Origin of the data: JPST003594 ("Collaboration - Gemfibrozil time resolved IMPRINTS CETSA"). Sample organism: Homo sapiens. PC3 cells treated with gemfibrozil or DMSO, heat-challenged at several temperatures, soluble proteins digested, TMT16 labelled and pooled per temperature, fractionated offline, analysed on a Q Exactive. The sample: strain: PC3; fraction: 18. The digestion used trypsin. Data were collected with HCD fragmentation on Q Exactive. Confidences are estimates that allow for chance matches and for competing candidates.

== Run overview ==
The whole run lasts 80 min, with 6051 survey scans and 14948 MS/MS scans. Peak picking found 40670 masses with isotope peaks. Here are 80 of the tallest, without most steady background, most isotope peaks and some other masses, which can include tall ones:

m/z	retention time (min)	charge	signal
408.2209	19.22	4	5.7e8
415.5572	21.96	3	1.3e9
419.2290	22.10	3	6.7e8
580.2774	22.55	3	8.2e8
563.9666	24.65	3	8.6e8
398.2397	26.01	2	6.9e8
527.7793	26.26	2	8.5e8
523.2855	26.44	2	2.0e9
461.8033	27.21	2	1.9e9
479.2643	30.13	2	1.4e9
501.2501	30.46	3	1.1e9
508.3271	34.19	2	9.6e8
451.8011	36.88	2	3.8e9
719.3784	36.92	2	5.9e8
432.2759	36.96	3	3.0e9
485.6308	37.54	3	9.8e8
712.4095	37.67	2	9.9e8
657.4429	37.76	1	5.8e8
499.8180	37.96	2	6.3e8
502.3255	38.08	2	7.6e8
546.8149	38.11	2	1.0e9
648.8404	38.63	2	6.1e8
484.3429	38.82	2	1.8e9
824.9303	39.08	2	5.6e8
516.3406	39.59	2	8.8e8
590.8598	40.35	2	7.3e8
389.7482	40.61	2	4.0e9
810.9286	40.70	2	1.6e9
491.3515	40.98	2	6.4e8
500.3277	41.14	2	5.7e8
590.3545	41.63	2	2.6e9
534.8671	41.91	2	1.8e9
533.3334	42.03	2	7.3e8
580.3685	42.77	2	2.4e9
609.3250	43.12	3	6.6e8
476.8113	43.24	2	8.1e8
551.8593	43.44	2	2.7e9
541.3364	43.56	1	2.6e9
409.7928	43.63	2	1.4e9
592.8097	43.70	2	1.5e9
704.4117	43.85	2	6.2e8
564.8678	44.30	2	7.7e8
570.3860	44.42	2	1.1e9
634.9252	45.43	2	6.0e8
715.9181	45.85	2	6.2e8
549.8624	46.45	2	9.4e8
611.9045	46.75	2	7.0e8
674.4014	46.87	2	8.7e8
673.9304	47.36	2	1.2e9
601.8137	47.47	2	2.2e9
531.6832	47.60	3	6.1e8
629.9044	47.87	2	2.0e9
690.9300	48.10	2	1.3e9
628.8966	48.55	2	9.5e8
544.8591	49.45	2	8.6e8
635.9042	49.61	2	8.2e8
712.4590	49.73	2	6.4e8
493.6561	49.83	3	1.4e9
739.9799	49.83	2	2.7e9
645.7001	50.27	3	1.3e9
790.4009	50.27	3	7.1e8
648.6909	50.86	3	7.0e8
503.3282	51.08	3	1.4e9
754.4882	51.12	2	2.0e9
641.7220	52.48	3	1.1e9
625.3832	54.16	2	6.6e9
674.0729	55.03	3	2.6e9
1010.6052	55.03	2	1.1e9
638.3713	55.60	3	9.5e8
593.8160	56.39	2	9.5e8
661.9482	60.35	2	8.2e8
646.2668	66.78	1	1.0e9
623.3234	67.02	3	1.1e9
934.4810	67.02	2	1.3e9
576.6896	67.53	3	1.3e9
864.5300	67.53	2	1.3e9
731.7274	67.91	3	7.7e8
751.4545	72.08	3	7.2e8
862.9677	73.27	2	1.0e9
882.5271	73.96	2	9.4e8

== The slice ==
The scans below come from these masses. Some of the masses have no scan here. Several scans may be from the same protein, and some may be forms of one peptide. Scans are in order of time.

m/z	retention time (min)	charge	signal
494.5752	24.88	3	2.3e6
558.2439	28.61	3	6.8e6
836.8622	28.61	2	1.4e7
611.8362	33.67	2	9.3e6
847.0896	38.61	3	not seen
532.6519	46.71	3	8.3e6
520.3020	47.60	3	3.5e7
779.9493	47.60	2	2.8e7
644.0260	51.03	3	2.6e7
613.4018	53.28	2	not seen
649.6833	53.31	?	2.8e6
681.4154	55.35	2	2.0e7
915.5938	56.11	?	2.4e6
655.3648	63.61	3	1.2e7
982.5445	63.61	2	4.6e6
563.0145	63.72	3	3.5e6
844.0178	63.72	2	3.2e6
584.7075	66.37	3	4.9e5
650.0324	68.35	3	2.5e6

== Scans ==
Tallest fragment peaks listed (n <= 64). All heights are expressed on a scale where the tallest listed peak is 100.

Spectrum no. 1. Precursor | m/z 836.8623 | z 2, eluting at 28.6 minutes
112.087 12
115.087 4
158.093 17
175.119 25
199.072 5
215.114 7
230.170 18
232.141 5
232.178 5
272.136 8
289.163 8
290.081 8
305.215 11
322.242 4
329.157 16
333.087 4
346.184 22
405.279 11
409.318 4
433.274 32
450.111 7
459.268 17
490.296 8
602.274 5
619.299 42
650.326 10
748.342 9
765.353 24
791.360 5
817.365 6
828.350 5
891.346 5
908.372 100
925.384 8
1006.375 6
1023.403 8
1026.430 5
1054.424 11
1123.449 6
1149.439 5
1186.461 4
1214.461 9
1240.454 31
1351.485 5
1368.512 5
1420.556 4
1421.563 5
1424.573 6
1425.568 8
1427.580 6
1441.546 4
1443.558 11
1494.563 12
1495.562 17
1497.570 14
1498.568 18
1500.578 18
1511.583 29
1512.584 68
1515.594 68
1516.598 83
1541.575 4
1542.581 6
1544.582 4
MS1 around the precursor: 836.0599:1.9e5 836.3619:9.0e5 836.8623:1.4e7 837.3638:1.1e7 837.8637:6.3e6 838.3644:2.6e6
Proposed peptides:
  (tmtpro)-QGC(cam)DC(cam)EC(cam)LGGGR, 0.99
Peaks accounted for: 908.372: y8, 619.299: y6, 433.274: b1, 1240.454: y11, 175.119: y1, 765.353: b4, 346.184: y4, 158.093: y1-NH3, 459.268: y5, 329.157: y4-NH3, 112.087: immonium R-NH3, 305.215: whole tag, 1054.424: b6, 405.279: a1, 650.326: b3, 748.342: y7, 1214.461: b7, 289.163: y3, 925.384: b5, 490.296: b2, 290.081: internal C(cam)E, 272.136: y3-NH3, 1023.403: y9, 450.111: internal C(cam)EC(cam), 215.114: y2-NH3, 1006.375: y9-NH3, 891.346: y8-NH3, 828.350: precursor-NH3++, 602.274: y6-NH3, 232.141: y2, 1026.430: a6, 333.087: internal GC(cam)D, 1186.461: a7

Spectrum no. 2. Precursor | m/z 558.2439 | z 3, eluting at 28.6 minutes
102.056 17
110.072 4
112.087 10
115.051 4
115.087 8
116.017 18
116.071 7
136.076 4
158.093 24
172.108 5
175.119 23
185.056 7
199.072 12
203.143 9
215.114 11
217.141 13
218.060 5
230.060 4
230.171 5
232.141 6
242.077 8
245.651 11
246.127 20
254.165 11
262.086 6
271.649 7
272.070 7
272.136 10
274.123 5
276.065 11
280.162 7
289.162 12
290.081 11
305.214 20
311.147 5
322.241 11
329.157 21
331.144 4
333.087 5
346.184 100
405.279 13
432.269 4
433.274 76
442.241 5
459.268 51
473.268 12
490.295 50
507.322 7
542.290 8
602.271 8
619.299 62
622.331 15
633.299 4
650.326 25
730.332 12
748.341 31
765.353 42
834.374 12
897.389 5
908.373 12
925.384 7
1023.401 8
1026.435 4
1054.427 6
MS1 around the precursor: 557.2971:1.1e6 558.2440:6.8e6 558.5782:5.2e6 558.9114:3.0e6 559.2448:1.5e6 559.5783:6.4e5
The same neutral mass as scan 1, at another charge and at about the same time. Shared peaks include scan 1's y2, y3, y4, y5, y6, y7, y8 and y9.
Proposed peptides:
  (tmtpro)-QGC(cam)DC(cam)EC(cam)LGGGR, 0.99
Peaks accounted for: 346.184: y4, 433.274: b1, 619.299: y6, 459.268: y5, 490.295: b2, 765.353: b4, 748.341: y7, 650.326: b3, 158.093: y1-NH3, 175.119: y1, 329.157: y4-NH3, 305.214: whole tag, 246.127: internal C(cam)L-CO, 102.056: immonium E, 622.331: a3, 405.279: a1, 289.162: y3, 473.268: b2-NH3, 730.332: y7-H2O, 908.373: y8, 290.081: internal C(cam)E, 276.065: internal C(cam)D, 215.114: y2-NH3, 272.136: y3-NH3, 112.087: immonium R-NH3, 1023.401: y9, 602.271: y6-NH3, 272.070: internal C(cam)E-H2O, 925.384: b5, 1054.427: b6, 262.086: internal C(cam)E-CO, 232.141: y2, 897.389: a5, 442.241: y5-NH3, 333.087: internal GC(cam)D, 274.123: internal C(cam)L, 218.060: internal GC(cam), 1026.435: a6, 331.144: internal C(cam)LG, 115.051: internal GG, 633.299: b3-NH3

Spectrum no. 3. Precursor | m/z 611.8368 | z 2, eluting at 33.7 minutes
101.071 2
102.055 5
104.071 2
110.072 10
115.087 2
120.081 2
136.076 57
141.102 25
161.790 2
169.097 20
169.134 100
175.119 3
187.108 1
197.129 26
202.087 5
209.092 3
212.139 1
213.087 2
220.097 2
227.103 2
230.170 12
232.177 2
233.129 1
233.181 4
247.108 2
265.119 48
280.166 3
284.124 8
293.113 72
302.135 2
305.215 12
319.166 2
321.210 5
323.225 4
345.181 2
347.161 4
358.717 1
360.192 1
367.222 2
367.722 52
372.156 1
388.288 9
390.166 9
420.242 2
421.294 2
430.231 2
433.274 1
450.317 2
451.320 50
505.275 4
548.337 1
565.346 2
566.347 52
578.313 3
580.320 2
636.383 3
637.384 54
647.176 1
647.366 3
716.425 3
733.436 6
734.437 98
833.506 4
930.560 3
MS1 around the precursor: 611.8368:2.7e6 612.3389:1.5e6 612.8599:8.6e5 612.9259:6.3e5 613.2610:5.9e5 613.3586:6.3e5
Proposed peptides:
  YEPVPADK(tmtpro), 0.99
Peaks accounted for: 169.134: internal PV-CO, 734.437: y4, 293.113: b2, 136.076: immonium Y, 637.384: y3, 566.347: y2, 367.722: y4++, 451.320: y1, 265.119: a2, 197.129: internal PV, 141.102: internal PA-CO, 169.097: internal PA, 305.215: whole tag, 390.166: b3, 284.124: internal PAD, 102.055: immonium E, 833.506: y5, 209.092: internal EP-H2O, 716.425: y4-H2O, 930.560: y6, 227.103: internal EP, 548.337: y2-H2O, 358.717: y4-H2O++, 372.156: b3-H2O

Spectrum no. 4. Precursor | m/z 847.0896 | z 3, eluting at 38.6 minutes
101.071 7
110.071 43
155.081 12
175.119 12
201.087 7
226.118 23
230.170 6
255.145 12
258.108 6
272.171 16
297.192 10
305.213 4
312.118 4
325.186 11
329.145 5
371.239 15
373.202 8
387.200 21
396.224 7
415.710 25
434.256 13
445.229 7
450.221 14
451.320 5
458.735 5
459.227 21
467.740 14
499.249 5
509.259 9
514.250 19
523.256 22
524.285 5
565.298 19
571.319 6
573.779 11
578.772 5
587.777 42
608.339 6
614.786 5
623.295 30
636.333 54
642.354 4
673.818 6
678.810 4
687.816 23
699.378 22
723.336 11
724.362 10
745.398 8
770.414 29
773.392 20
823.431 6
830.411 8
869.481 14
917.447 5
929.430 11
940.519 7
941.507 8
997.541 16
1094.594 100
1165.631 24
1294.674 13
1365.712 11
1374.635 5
Proposed peptides:
  (tmtpro)-EMAHGSQEAEAPGAVAGAAEVPR, 0.99
Peaks accounted for: 1094.594: y12, 636.333: b3, 110.071: immonium H, 587.777: b8++, 623.295: b9++, 770.414: y8, 415.710: b5++, 1165.631: y13, 687.816: b10++, 226.118: internal APG, 699.378: y7, 523.256: b7++, 459.227: b6++, 387.200: b4++, 773.392: b4, 565.298: b2, 514.250: b7-H2O++, 272.171: y2, 997.541: y11, 371.239: y3, 869.481: y9, 450.221: b6-H2O++, 434.256: b1, 1294.674: y14, 175.119: y1, 155.081: internal PG, 255.145: y2-NH3, 325.186: internal PGAV, 723.336: b11++, 1365.712: y15, 745.398: a4, 830.411: b5, 940.519: y10, 101.071: immonium Q, 396.224: internal PGAVA, 201.087: internal EA, 258.108: internal QE, 608.339: a3, 571.319: y5, 917.447: b6, 1374.635: b10, 614.786: b9-NH3++, 329.145: internal QEA, 578.772: b8-H2O++, 305.213: whole tag, 678.810: b10-H2O++, 642.354: y6

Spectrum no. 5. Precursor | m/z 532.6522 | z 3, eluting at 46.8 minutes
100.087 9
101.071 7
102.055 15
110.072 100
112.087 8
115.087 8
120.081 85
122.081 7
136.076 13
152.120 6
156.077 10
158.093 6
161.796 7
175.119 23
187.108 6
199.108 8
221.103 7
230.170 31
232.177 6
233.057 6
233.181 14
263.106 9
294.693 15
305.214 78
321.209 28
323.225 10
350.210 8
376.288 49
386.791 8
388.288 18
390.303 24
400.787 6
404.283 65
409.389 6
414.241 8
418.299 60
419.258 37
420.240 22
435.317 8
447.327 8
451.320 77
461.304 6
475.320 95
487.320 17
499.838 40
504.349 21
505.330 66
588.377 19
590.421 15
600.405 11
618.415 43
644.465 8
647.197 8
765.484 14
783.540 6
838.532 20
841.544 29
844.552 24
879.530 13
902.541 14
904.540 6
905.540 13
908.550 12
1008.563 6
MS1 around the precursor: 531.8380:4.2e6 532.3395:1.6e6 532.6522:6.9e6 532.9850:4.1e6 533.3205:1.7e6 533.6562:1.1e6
Proposed peptides:
  (tmtpro)-ISIFNEHK(tmtpro), 0.99
Peaks accounted for: 110.072: immonium H, 120.081: immonium F, 305.214: whole tag, 451.320: y1, 505.330: b2, 418.299: b1, 618.415: b3, 390.303: a1, 588.377: y2, 487.320: b2-H2O, 102.055: immonium E, 294.693: y2++, 590.421: a3, 765.484: b4, 879.530: b5, 600.405: b3-H2O, 350.210: y3-H2O++, 1008.563: b6

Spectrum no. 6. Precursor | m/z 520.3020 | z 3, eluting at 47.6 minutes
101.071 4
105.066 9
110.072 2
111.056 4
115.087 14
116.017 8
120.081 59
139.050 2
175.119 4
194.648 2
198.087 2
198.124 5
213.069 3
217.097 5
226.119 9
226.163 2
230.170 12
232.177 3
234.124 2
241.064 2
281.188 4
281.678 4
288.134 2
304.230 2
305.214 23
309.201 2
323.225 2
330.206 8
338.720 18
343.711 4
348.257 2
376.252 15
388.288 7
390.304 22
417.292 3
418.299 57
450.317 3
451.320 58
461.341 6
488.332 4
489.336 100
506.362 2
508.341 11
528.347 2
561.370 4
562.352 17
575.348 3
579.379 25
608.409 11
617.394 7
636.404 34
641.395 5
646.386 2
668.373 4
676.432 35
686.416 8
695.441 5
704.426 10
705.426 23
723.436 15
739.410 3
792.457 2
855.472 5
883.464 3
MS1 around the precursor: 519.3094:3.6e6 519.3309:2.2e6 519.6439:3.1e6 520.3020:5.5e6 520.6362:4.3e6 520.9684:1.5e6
Proposed peptides:
  (tmtpro)-IAFSC(cam)PQK(tmtpro), 0.99
Peaks accounted for: 489.336: b2, 120.081: immonium F, 451.320: y1, 418.299: b1, 676.432: y3, 636.404: b3, 579.379: y2, 305.214: whole tag, 705.426: b4-H2O, 390.304: a1, 338.720: y3++, 562.352: y2-NH3, 723.436: b4, 608.409: a3, 226.119: internal PQ, 330.206: y3-NH3++, 461.341: a2, 855.472: a5, 198.124: internal PQ-CO, 695.441: a4, 101.071: immonium Q, 281.678: y2-NH3++, 561.370: y2-H2O, 883.464: b5, 226.163: y1++

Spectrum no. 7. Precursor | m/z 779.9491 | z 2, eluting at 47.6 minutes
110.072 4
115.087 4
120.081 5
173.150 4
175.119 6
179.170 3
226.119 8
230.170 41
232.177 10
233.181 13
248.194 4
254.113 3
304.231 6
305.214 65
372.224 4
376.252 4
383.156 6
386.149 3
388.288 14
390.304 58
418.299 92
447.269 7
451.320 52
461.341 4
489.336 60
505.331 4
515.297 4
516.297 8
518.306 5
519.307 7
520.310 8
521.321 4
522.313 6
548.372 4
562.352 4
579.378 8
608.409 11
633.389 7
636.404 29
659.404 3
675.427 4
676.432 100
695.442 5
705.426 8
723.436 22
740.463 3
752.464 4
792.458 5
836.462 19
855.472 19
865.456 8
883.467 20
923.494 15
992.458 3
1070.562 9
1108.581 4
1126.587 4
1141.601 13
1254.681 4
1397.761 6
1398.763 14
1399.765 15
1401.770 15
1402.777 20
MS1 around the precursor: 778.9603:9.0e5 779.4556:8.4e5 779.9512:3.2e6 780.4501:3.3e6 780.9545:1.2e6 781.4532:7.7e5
Same neutral mass as scan 6, at another charge and at about the same time. Shared peaks include scan 6's b1, b2, b3, b4, b5, y1, y2 and y3.
Proposed peptides:
  (tmtpro)-IAFSC(cam)PQK(tmtpro), 0.99
Peaks accounted for: 676.432: y3, 418.299: b1, 305.214: whole tag, 489.336: b2, 390.304: a1, 451.320: y1, 636.404: b3, 723.436: b4, 883.467: b5, 855.472: a5, 836.462: y4, 923.494: y5, 1141.601: y7, 608.409: a3, 1070.562: y6, 705.426: b4-H2O, 579.378: y2, 226.119: internal PQ, 865.456: b5-H2O, 120.081: immonium F, 695.442: a4, 1108.581: b7, 461.341: a2, 562.352: y2-NH3, 386.149: internal C(cam)PQ, 659.404: y3-NH3

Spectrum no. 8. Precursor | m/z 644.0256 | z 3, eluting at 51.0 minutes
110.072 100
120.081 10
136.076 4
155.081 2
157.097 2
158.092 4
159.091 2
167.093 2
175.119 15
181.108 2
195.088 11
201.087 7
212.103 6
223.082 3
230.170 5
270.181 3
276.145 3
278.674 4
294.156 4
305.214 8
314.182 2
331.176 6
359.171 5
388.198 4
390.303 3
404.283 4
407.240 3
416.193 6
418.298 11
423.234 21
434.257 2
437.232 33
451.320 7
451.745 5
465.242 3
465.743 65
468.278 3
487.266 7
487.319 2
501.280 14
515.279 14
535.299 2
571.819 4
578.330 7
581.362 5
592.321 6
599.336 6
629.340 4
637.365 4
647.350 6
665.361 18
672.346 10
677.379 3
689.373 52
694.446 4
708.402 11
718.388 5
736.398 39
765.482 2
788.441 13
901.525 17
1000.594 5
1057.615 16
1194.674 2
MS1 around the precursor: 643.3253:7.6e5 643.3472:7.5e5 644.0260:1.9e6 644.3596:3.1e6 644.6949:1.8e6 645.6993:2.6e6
Proposed peptides:
  (tmtpro)-LC(cam)SAHGVLVPGGFGVR, 0.99
Peaks accounted for: 110.072: immonium H, 465.743: b6++, 689.373: y7, 736.398: b4, 437.232: b5++, 665.361: b3, 901.525: y9, 1057.615: y11, 175.119: y1, 515.279: b7++, 788.441: y8, 708.402: a4, 195.088: internal HG, 418.298: b1, 672.346: y7-NH3, 120.081: immonium F, 305.214: whole tag, 578.330: b2, 416.193: internal PGGFG, 647.350: b3-H2O, 212.103: internal PGG, 592.321: y6, 1000.594: y10, 718.388: b4-H2O, 359.171: internal PGGF, 158.092: y1-NH3, 571.819: b8++, 294.156: internal HGV, 637.365: a3, 270.181: internal GVL, 407.240: internal HGVL, 390.303: a1, 167.093: internal HG-CO, 1194.674: y12, 155.081: internal PG, 535.299: y5, 157.097: internal GV, 314.182: y3-NH3

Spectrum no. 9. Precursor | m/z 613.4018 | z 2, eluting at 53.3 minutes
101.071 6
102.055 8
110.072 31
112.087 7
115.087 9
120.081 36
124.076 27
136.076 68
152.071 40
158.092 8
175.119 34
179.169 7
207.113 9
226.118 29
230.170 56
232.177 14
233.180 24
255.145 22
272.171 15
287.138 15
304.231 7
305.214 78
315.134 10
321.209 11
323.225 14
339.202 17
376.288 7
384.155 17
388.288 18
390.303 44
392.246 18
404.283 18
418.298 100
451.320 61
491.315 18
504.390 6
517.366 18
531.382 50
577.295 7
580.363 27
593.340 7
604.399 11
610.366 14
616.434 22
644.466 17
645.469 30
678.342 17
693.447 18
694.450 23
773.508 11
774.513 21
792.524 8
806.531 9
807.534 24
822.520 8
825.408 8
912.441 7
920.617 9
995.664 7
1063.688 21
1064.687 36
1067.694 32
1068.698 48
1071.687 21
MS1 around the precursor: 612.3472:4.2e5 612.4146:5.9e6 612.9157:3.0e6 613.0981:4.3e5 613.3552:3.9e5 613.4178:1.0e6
Proposed peptides:
  (tmtpro)-VLVPQIPR, 0.65
Peaks accounted for: 305.214: whole tag, 175.119: y1, 255.145: y2-NH3, 616.434: b3, 404.283: b1, 517.366: b2, 272.171: y2, 610.366: y5, 604.399: precursor-H2O++, 822.520: y7, 158.092: y1-NH3, 376.288: a1, 593.340: y5-NH3, 112.087: immonium R-NH3, 101.071: immonium Q

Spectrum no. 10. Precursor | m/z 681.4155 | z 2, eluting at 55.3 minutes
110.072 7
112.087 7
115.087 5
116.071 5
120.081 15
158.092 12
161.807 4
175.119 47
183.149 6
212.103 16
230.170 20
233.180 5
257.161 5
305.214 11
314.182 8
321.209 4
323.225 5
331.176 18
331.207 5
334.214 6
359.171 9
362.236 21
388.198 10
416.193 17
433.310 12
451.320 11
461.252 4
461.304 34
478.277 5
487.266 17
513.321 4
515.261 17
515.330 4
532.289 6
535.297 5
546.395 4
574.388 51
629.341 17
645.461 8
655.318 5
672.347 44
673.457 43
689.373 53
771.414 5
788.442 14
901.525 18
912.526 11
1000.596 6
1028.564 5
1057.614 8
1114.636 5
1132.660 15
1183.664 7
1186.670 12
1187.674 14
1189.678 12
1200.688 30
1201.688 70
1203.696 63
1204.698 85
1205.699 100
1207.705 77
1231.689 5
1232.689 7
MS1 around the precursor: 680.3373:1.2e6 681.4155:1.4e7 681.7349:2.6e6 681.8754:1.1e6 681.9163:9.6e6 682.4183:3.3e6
Compared with scan 8, this peptide measures about 568.24 Da lighter. Recurring here: that scan's y1, y5, y7, y8, y9 and y10.
Proposed peptides:
  (tmtpro)-GVLVPGGFGVR, 0.99
Peaks accounted for: 689.373: y7, 574.388: b3, 175.119: y1, 672.347: y7-NH3, 673.457: b4, 461.304: b2, 362.236: b1, 901.525: y9, 515.261: internal PGGFGV, 416.193: internal PGGFG, 212.103: internal PGG, 120.081: immonium F, 788.442: y8, 158.092: y1-NH3, 433.310: a2, 305.214: whole tag, 359.171: internal PGGF, 645.461: a4, 314.182: y3-NH3, 112.087: immonium R-NH3, 1000.596: y10, 257.161: y2-NH3, 535.297: y5, 331.207: y3, 771.414: y8-NH3, 478.277: y4, 461.252: y4-NH3, 546.395: a3

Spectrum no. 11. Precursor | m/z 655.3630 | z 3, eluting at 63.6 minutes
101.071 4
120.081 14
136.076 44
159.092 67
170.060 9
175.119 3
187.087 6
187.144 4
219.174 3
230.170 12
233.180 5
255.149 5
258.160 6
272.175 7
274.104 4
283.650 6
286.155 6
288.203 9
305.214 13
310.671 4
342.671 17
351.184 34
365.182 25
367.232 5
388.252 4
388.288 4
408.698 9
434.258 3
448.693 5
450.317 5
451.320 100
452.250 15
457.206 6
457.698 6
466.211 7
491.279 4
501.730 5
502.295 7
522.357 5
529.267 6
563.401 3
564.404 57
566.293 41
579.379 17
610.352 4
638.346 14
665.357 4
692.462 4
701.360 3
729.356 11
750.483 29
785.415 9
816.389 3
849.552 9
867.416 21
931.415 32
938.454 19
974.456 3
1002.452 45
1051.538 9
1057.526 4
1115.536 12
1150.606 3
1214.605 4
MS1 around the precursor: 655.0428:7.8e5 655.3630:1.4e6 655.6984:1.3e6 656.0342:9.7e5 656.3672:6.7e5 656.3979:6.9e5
Proposed peptides:
  (tmtpro)-M(ox)NYSDAIVWLK(tmtpro), 0.99
Peaks accounted for: 451.320: y1, 159.092: immonium W, 564.404: y2, 1002.452: b6, 136.076: immonium Y, 566.293: b2, 931.415: b5, 750.483: y3, 867.416: b5-CH4SO, 938.454: b6-CH4SO, 452.250: b1, 305.214: whole tag, 1115.536: b7, 729.356: b3, 849.552: y4, 1051.538: b7-CH4SO, 502.295: b2-CH4SO, 286.155: internal VW, 258.160: internal VW-CO, 367.232: y3-NH3++, 1214.605: b8, 274.104: internal SDA, 665.357: b3-CH4SO, 974.456: a6, 701.360: a3, 816.389: b4, 1150.606: b8-CH4SO

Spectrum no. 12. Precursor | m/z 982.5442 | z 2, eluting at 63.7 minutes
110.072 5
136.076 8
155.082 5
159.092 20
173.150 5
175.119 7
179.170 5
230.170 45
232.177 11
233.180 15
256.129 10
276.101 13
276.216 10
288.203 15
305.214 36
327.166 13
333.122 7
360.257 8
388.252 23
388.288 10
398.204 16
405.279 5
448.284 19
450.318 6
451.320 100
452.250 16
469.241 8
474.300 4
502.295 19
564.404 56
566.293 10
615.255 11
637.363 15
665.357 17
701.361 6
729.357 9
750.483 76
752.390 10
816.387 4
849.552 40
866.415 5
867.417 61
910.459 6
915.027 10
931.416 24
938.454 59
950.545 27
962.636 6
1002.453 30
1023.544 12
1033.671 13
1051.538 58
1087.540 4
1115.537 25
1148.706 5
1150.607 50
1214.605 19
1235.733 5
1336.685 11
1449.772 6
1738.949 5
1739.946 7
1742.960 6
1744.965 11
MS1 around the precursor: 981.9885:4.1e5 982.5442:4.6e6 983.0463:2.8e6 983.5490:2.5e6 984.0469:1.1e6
Same neutral mass as scan 11, at another charge and at about the same time. Recurring here: scan 11's b5, b6, b7, b8, y1, y2, y3 and y4.
Proposed peptides:
  (tmtpro)-M(ox)NYSDAIVWLK(tmtpro), 0.99
Peaks accounted for: 451.320: y1, 750.483: y3, 867.417: b5-CH4SO, 938.454: b6-CH4SO, 1051.538: b7-CH4SO, 564.404: y2, 1150.607: b8-CH4SO, 849.552: y4, 305.214: whole tag, 1002.453: b6, 950.545: precursor-CH4SO++, 1115.537: b7, 931.416: b5, 159.092: immonium W, 502.295: b2-CH4SO, 1214.605: b8, 665.357: b3-CH4SO, 452.250: b1, 1033.671: y6, 1336.685: b9-CH4SO, 752.390: b4-CH4SO, 566.293: b2, 729.357: b3, 136.076: immonium Y, 962.636: y5, 1449.772: b10-CH4SO, 701.361: a3, 1148.706: y7, 1235.733: y8, 1087.540: a7, 816.387: b4

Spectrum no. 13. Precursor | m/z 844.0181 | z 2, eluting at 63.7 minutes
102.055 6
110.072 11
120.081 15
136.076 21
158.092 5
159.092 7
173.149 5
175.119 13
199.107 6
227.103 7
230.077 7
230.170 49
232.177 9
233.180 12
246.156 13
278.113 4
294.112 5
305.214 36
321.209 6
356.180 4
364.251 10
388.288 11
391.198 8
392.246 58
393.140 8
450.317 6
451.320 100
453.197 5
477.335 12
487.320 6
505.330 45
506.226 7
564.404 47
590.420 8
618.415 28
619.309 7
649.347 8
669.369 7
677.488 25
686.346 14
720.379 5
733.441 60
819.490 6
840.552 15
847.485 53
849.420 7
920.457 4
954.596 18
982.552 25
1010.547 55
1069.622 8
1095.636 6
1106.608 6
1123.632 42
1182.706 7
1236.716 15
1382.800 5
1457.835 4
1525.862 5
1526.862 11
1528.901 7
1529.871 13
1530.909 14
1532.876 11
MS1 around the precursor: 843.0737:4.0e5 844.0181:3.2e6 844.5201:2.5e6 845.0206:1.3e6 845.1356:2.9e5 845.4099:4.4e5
Proposed peptides:
  (tmtpro)-SLLDNYLIK(tmtpro), 0.99
Peaks accounted for: 451.320: y1, 733.441: b4, 392.246: b1, 1010.547: b6, 847.485: b5, 564.404: y2, 505.330: b2, 1123.632: b7, 305.214: whole tag, 618.415: b3, 677.488: y3, 982.552: a6, 136.076: immonium Y, 954.596: y5, 840.552: y4, 1236.716: b8, 477.335: a2, 364.251: a1, 393.140: internal DNY, 590.420: a3, 1069.622: y6, 391.198: internal NYL, 1182.706: y7, 506.226: internal LDNY, 230.077: internal DN, 819.490: a5, 487.320: b2-H2O, 1095.636: a7, 1106.608: b7-NH3, 278.113: internal NY

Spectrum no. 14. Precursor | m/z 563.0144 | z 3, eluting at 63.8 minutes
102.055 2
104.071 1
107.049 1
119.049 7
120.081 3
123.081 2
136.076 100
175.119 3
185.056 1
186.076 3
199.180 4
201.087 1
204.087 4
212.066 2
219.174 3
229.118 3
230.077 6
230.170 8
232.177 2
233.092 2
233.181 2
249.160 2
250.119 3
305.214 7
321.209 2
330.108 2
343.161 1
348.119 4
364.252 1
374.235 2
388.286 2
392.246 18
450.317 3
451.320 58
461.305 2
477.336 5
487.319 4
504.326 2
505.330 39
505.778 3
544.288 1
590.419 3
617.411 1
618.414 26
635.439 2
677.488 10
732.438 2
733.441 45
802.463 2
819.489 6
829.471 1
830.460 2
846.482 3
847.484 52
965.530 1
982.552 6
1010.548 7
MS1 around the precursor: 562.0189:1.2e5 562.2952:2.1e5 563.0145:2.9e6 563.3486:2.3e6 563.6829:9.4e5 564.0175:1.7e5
Same neutral mass as scan 13, in a different charge state and at about the same time. The peaks in common include that scan's b1, b2, b3, b4, b5, b6, y1 and y3.
Proposed peptides:
  (tmtpro)-SLLDNYLIK(tmtpro), 0.99
Peaks accounted for: 136.076: immonium Y, 451.320: y1, 847.484: b5, 733.441: b4, 505.330: b2, 618.414: b3, 392.246: b1, 677.488: y3, 1010.548: b6, 305.214: whole tag, 230.077: internal DN, 982.552: a6, 819.489: a5, 477.336: a2, 487.319: b2-H2O, 590.419: a3, 229.118: internal LD, 830.460: b5-NH3, 364.252: a1, 829.471: b5-H2O, 343.161: internal LDN

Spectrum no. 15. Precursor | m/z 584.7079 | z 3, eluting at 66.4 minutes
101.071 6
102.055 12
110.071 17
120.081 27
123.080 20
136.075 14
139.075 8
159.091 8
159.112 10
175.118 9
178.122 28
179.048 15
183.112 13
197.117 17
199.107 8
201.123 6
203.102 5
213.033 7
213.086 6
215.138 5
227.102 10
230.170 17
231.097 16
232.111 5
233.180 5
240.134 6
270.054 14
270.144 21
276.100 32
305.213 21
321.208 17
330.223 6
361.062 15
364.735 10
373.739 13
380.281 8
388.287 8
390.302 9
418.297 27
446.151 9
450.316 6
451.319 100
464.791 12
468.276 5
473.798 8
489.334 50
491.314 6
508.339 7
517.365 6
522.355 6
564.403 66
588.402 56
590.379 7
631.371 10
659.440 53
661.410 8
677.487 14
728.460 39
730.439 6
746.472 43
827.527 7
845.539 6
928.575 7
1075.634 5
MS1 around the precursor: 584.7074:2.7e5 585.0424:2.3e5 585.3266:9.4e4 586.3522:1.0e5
Proposed peptides:
  (tmtpro)-LAVASVTEILK(tmtpro), 0.99
Peaks accounted for: 451.319: y1, 564.403: y2, 588.402: b3, 659.440: b4, 489.334: b2, 746.472: b5, 728.460: b5-H2O, 418.297: b1, 305.213: whole tag, 231.097: internal TE, 677.487: y3, 183.112: internal VT-H2O, 102.055: immonium E, 390.302: a1, 827.527: b6-H2O, 928.575: b7-H2O, 213.086: internal TE-H2O, 845.539: b6, 201.123: internal VT, 203.102: internal TE-CO, 1075.634: b8

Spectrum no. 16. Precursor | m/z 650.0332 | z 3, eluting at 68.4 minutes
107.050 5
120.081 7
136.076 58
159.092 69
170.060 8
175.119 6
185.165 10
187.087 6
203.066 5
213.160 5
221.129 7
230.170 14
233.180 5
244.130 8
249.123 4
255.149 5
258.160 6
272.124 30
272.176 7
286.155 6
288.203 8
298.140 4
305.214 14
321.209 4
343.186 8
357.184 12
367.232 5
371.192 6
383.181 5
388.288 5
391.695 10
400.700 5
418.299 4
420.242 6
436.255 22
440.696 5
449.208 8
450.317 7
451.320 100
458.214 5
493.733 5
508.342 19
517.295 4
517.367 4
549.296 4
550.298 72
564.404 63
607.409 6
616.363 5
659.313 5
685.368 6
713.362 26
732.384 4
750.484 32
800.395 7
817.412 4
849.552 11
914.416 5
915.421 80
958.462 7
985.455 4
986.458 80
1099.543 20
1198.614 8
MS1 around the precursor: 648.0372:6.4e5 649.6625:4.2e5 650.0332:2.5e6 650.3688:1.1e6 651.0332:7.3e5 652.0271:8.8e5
Against scan 11, this peptide measures about 15.99 Da lighter. Shared peaks include scan 11's y1, y2, y3 and y4. Shifted by that mass: scan 11's b1 to 436.255, b2 to 550.298, b3 to 713.362, b4 to 800.395, b5 to 915.421.
Proposed peptides:
  (tmtpro)-MNYSDAIVWLK(tmtpro), 0.99
Peaks accounted for: 451.320: y1, 915.421: b5, 986.458: b6, 550.298: b2, 159.092: immonium W, 564.404: y2, 136.076: immonium Y, 750.484: y3, 713.362: b3, 436.255: b1, 1099.543: b7, 305.214: whole tag, 849.552: y4, 185.165: internal IV-CO, 1198.614: b8, 958.462: a6, 800.395: b4, 685.368: a3, 286.155: internal VW, 258.160: internal VW-CO, 367.232: y3-NH3++, 213.160: internal IV, 203.066: internal SD

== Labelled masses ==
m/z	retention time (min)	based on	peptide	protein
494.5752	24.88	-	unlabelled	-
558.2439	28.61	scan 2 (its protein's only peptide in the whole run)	(tmtpro)-QGC(cam)DC(cam)EC(cam)LGGGR	PHPT1 (rests on one peptide)
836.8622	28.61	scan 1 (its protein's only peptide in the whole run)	(tmtpro)-QGC(cam)DC(cam)EC(cam)LGGGR	PHPT1 (rests on one peptide)
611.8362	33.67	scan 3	YEPVPADK(tmtpro)	SHFL
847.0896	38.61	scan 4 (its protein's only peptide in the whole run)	(tmtpro)-EMAHGSQEAEAPGAVAGAAEVPR	NUDCD3 (rests on one peptide)
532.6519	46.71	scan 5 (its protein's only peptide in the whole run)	(tmtpro)-ISIFNEHK(tmtpro)	CHAF1B (rests on one peptide)
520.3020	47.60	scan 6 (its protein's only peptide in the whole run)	(tmtpro)-IAFSC(cam)PQK(tmtpro)	GLOD4 (rests on one peptide)
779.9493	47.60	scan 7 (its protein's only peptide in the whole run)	(tmtpro)-IAFSC(cam)PQK(tmtpro)	GLOD4 (rests on one peptide)
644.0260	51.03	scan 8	(tmtpro)-LC(cam)SAHGVLVPGGFGVR	CTPS1
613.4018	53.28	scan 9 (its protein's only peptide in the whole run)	(tmtpro)-VLVPQIPR (uncertain)	MGAT2, if the peptide is right (rests on one peptide)
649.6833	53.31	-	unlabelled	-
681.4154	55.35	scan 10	(tmtpro)-GVLVPGGFGVR	CTPS1
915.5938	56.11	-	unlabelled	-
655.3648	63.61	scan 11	(tmtpro)-M(ox)NYSDAIVWLK(tmtpro)	NARS1
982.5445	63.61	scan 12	(tmtpro)-M(ox)NYSDAIVWLK(tmtpro)	NARS1
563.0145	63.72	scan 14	(tmtpro)-SLLDNYLIK(tmtpro)	YWHAG
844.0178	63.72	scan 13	(tmtpro)-SLLDNYLIK(tmtpro)	YWHAG
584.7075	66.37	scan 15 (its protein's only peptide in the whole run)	(tmtpro)-LAVASVTEILK(tmtpro)	DNAJC13 (rests on one peptide)
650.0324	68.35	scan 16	(tmtpro)-MNYSDAIVWLK(tmtpro)	NARS1

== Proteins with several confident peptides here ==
- Scans 8 and 10: 2 peptides of CTP synthase 1 (CTPS1, P17812). These scans cover residues 361-376 of its 591 residues.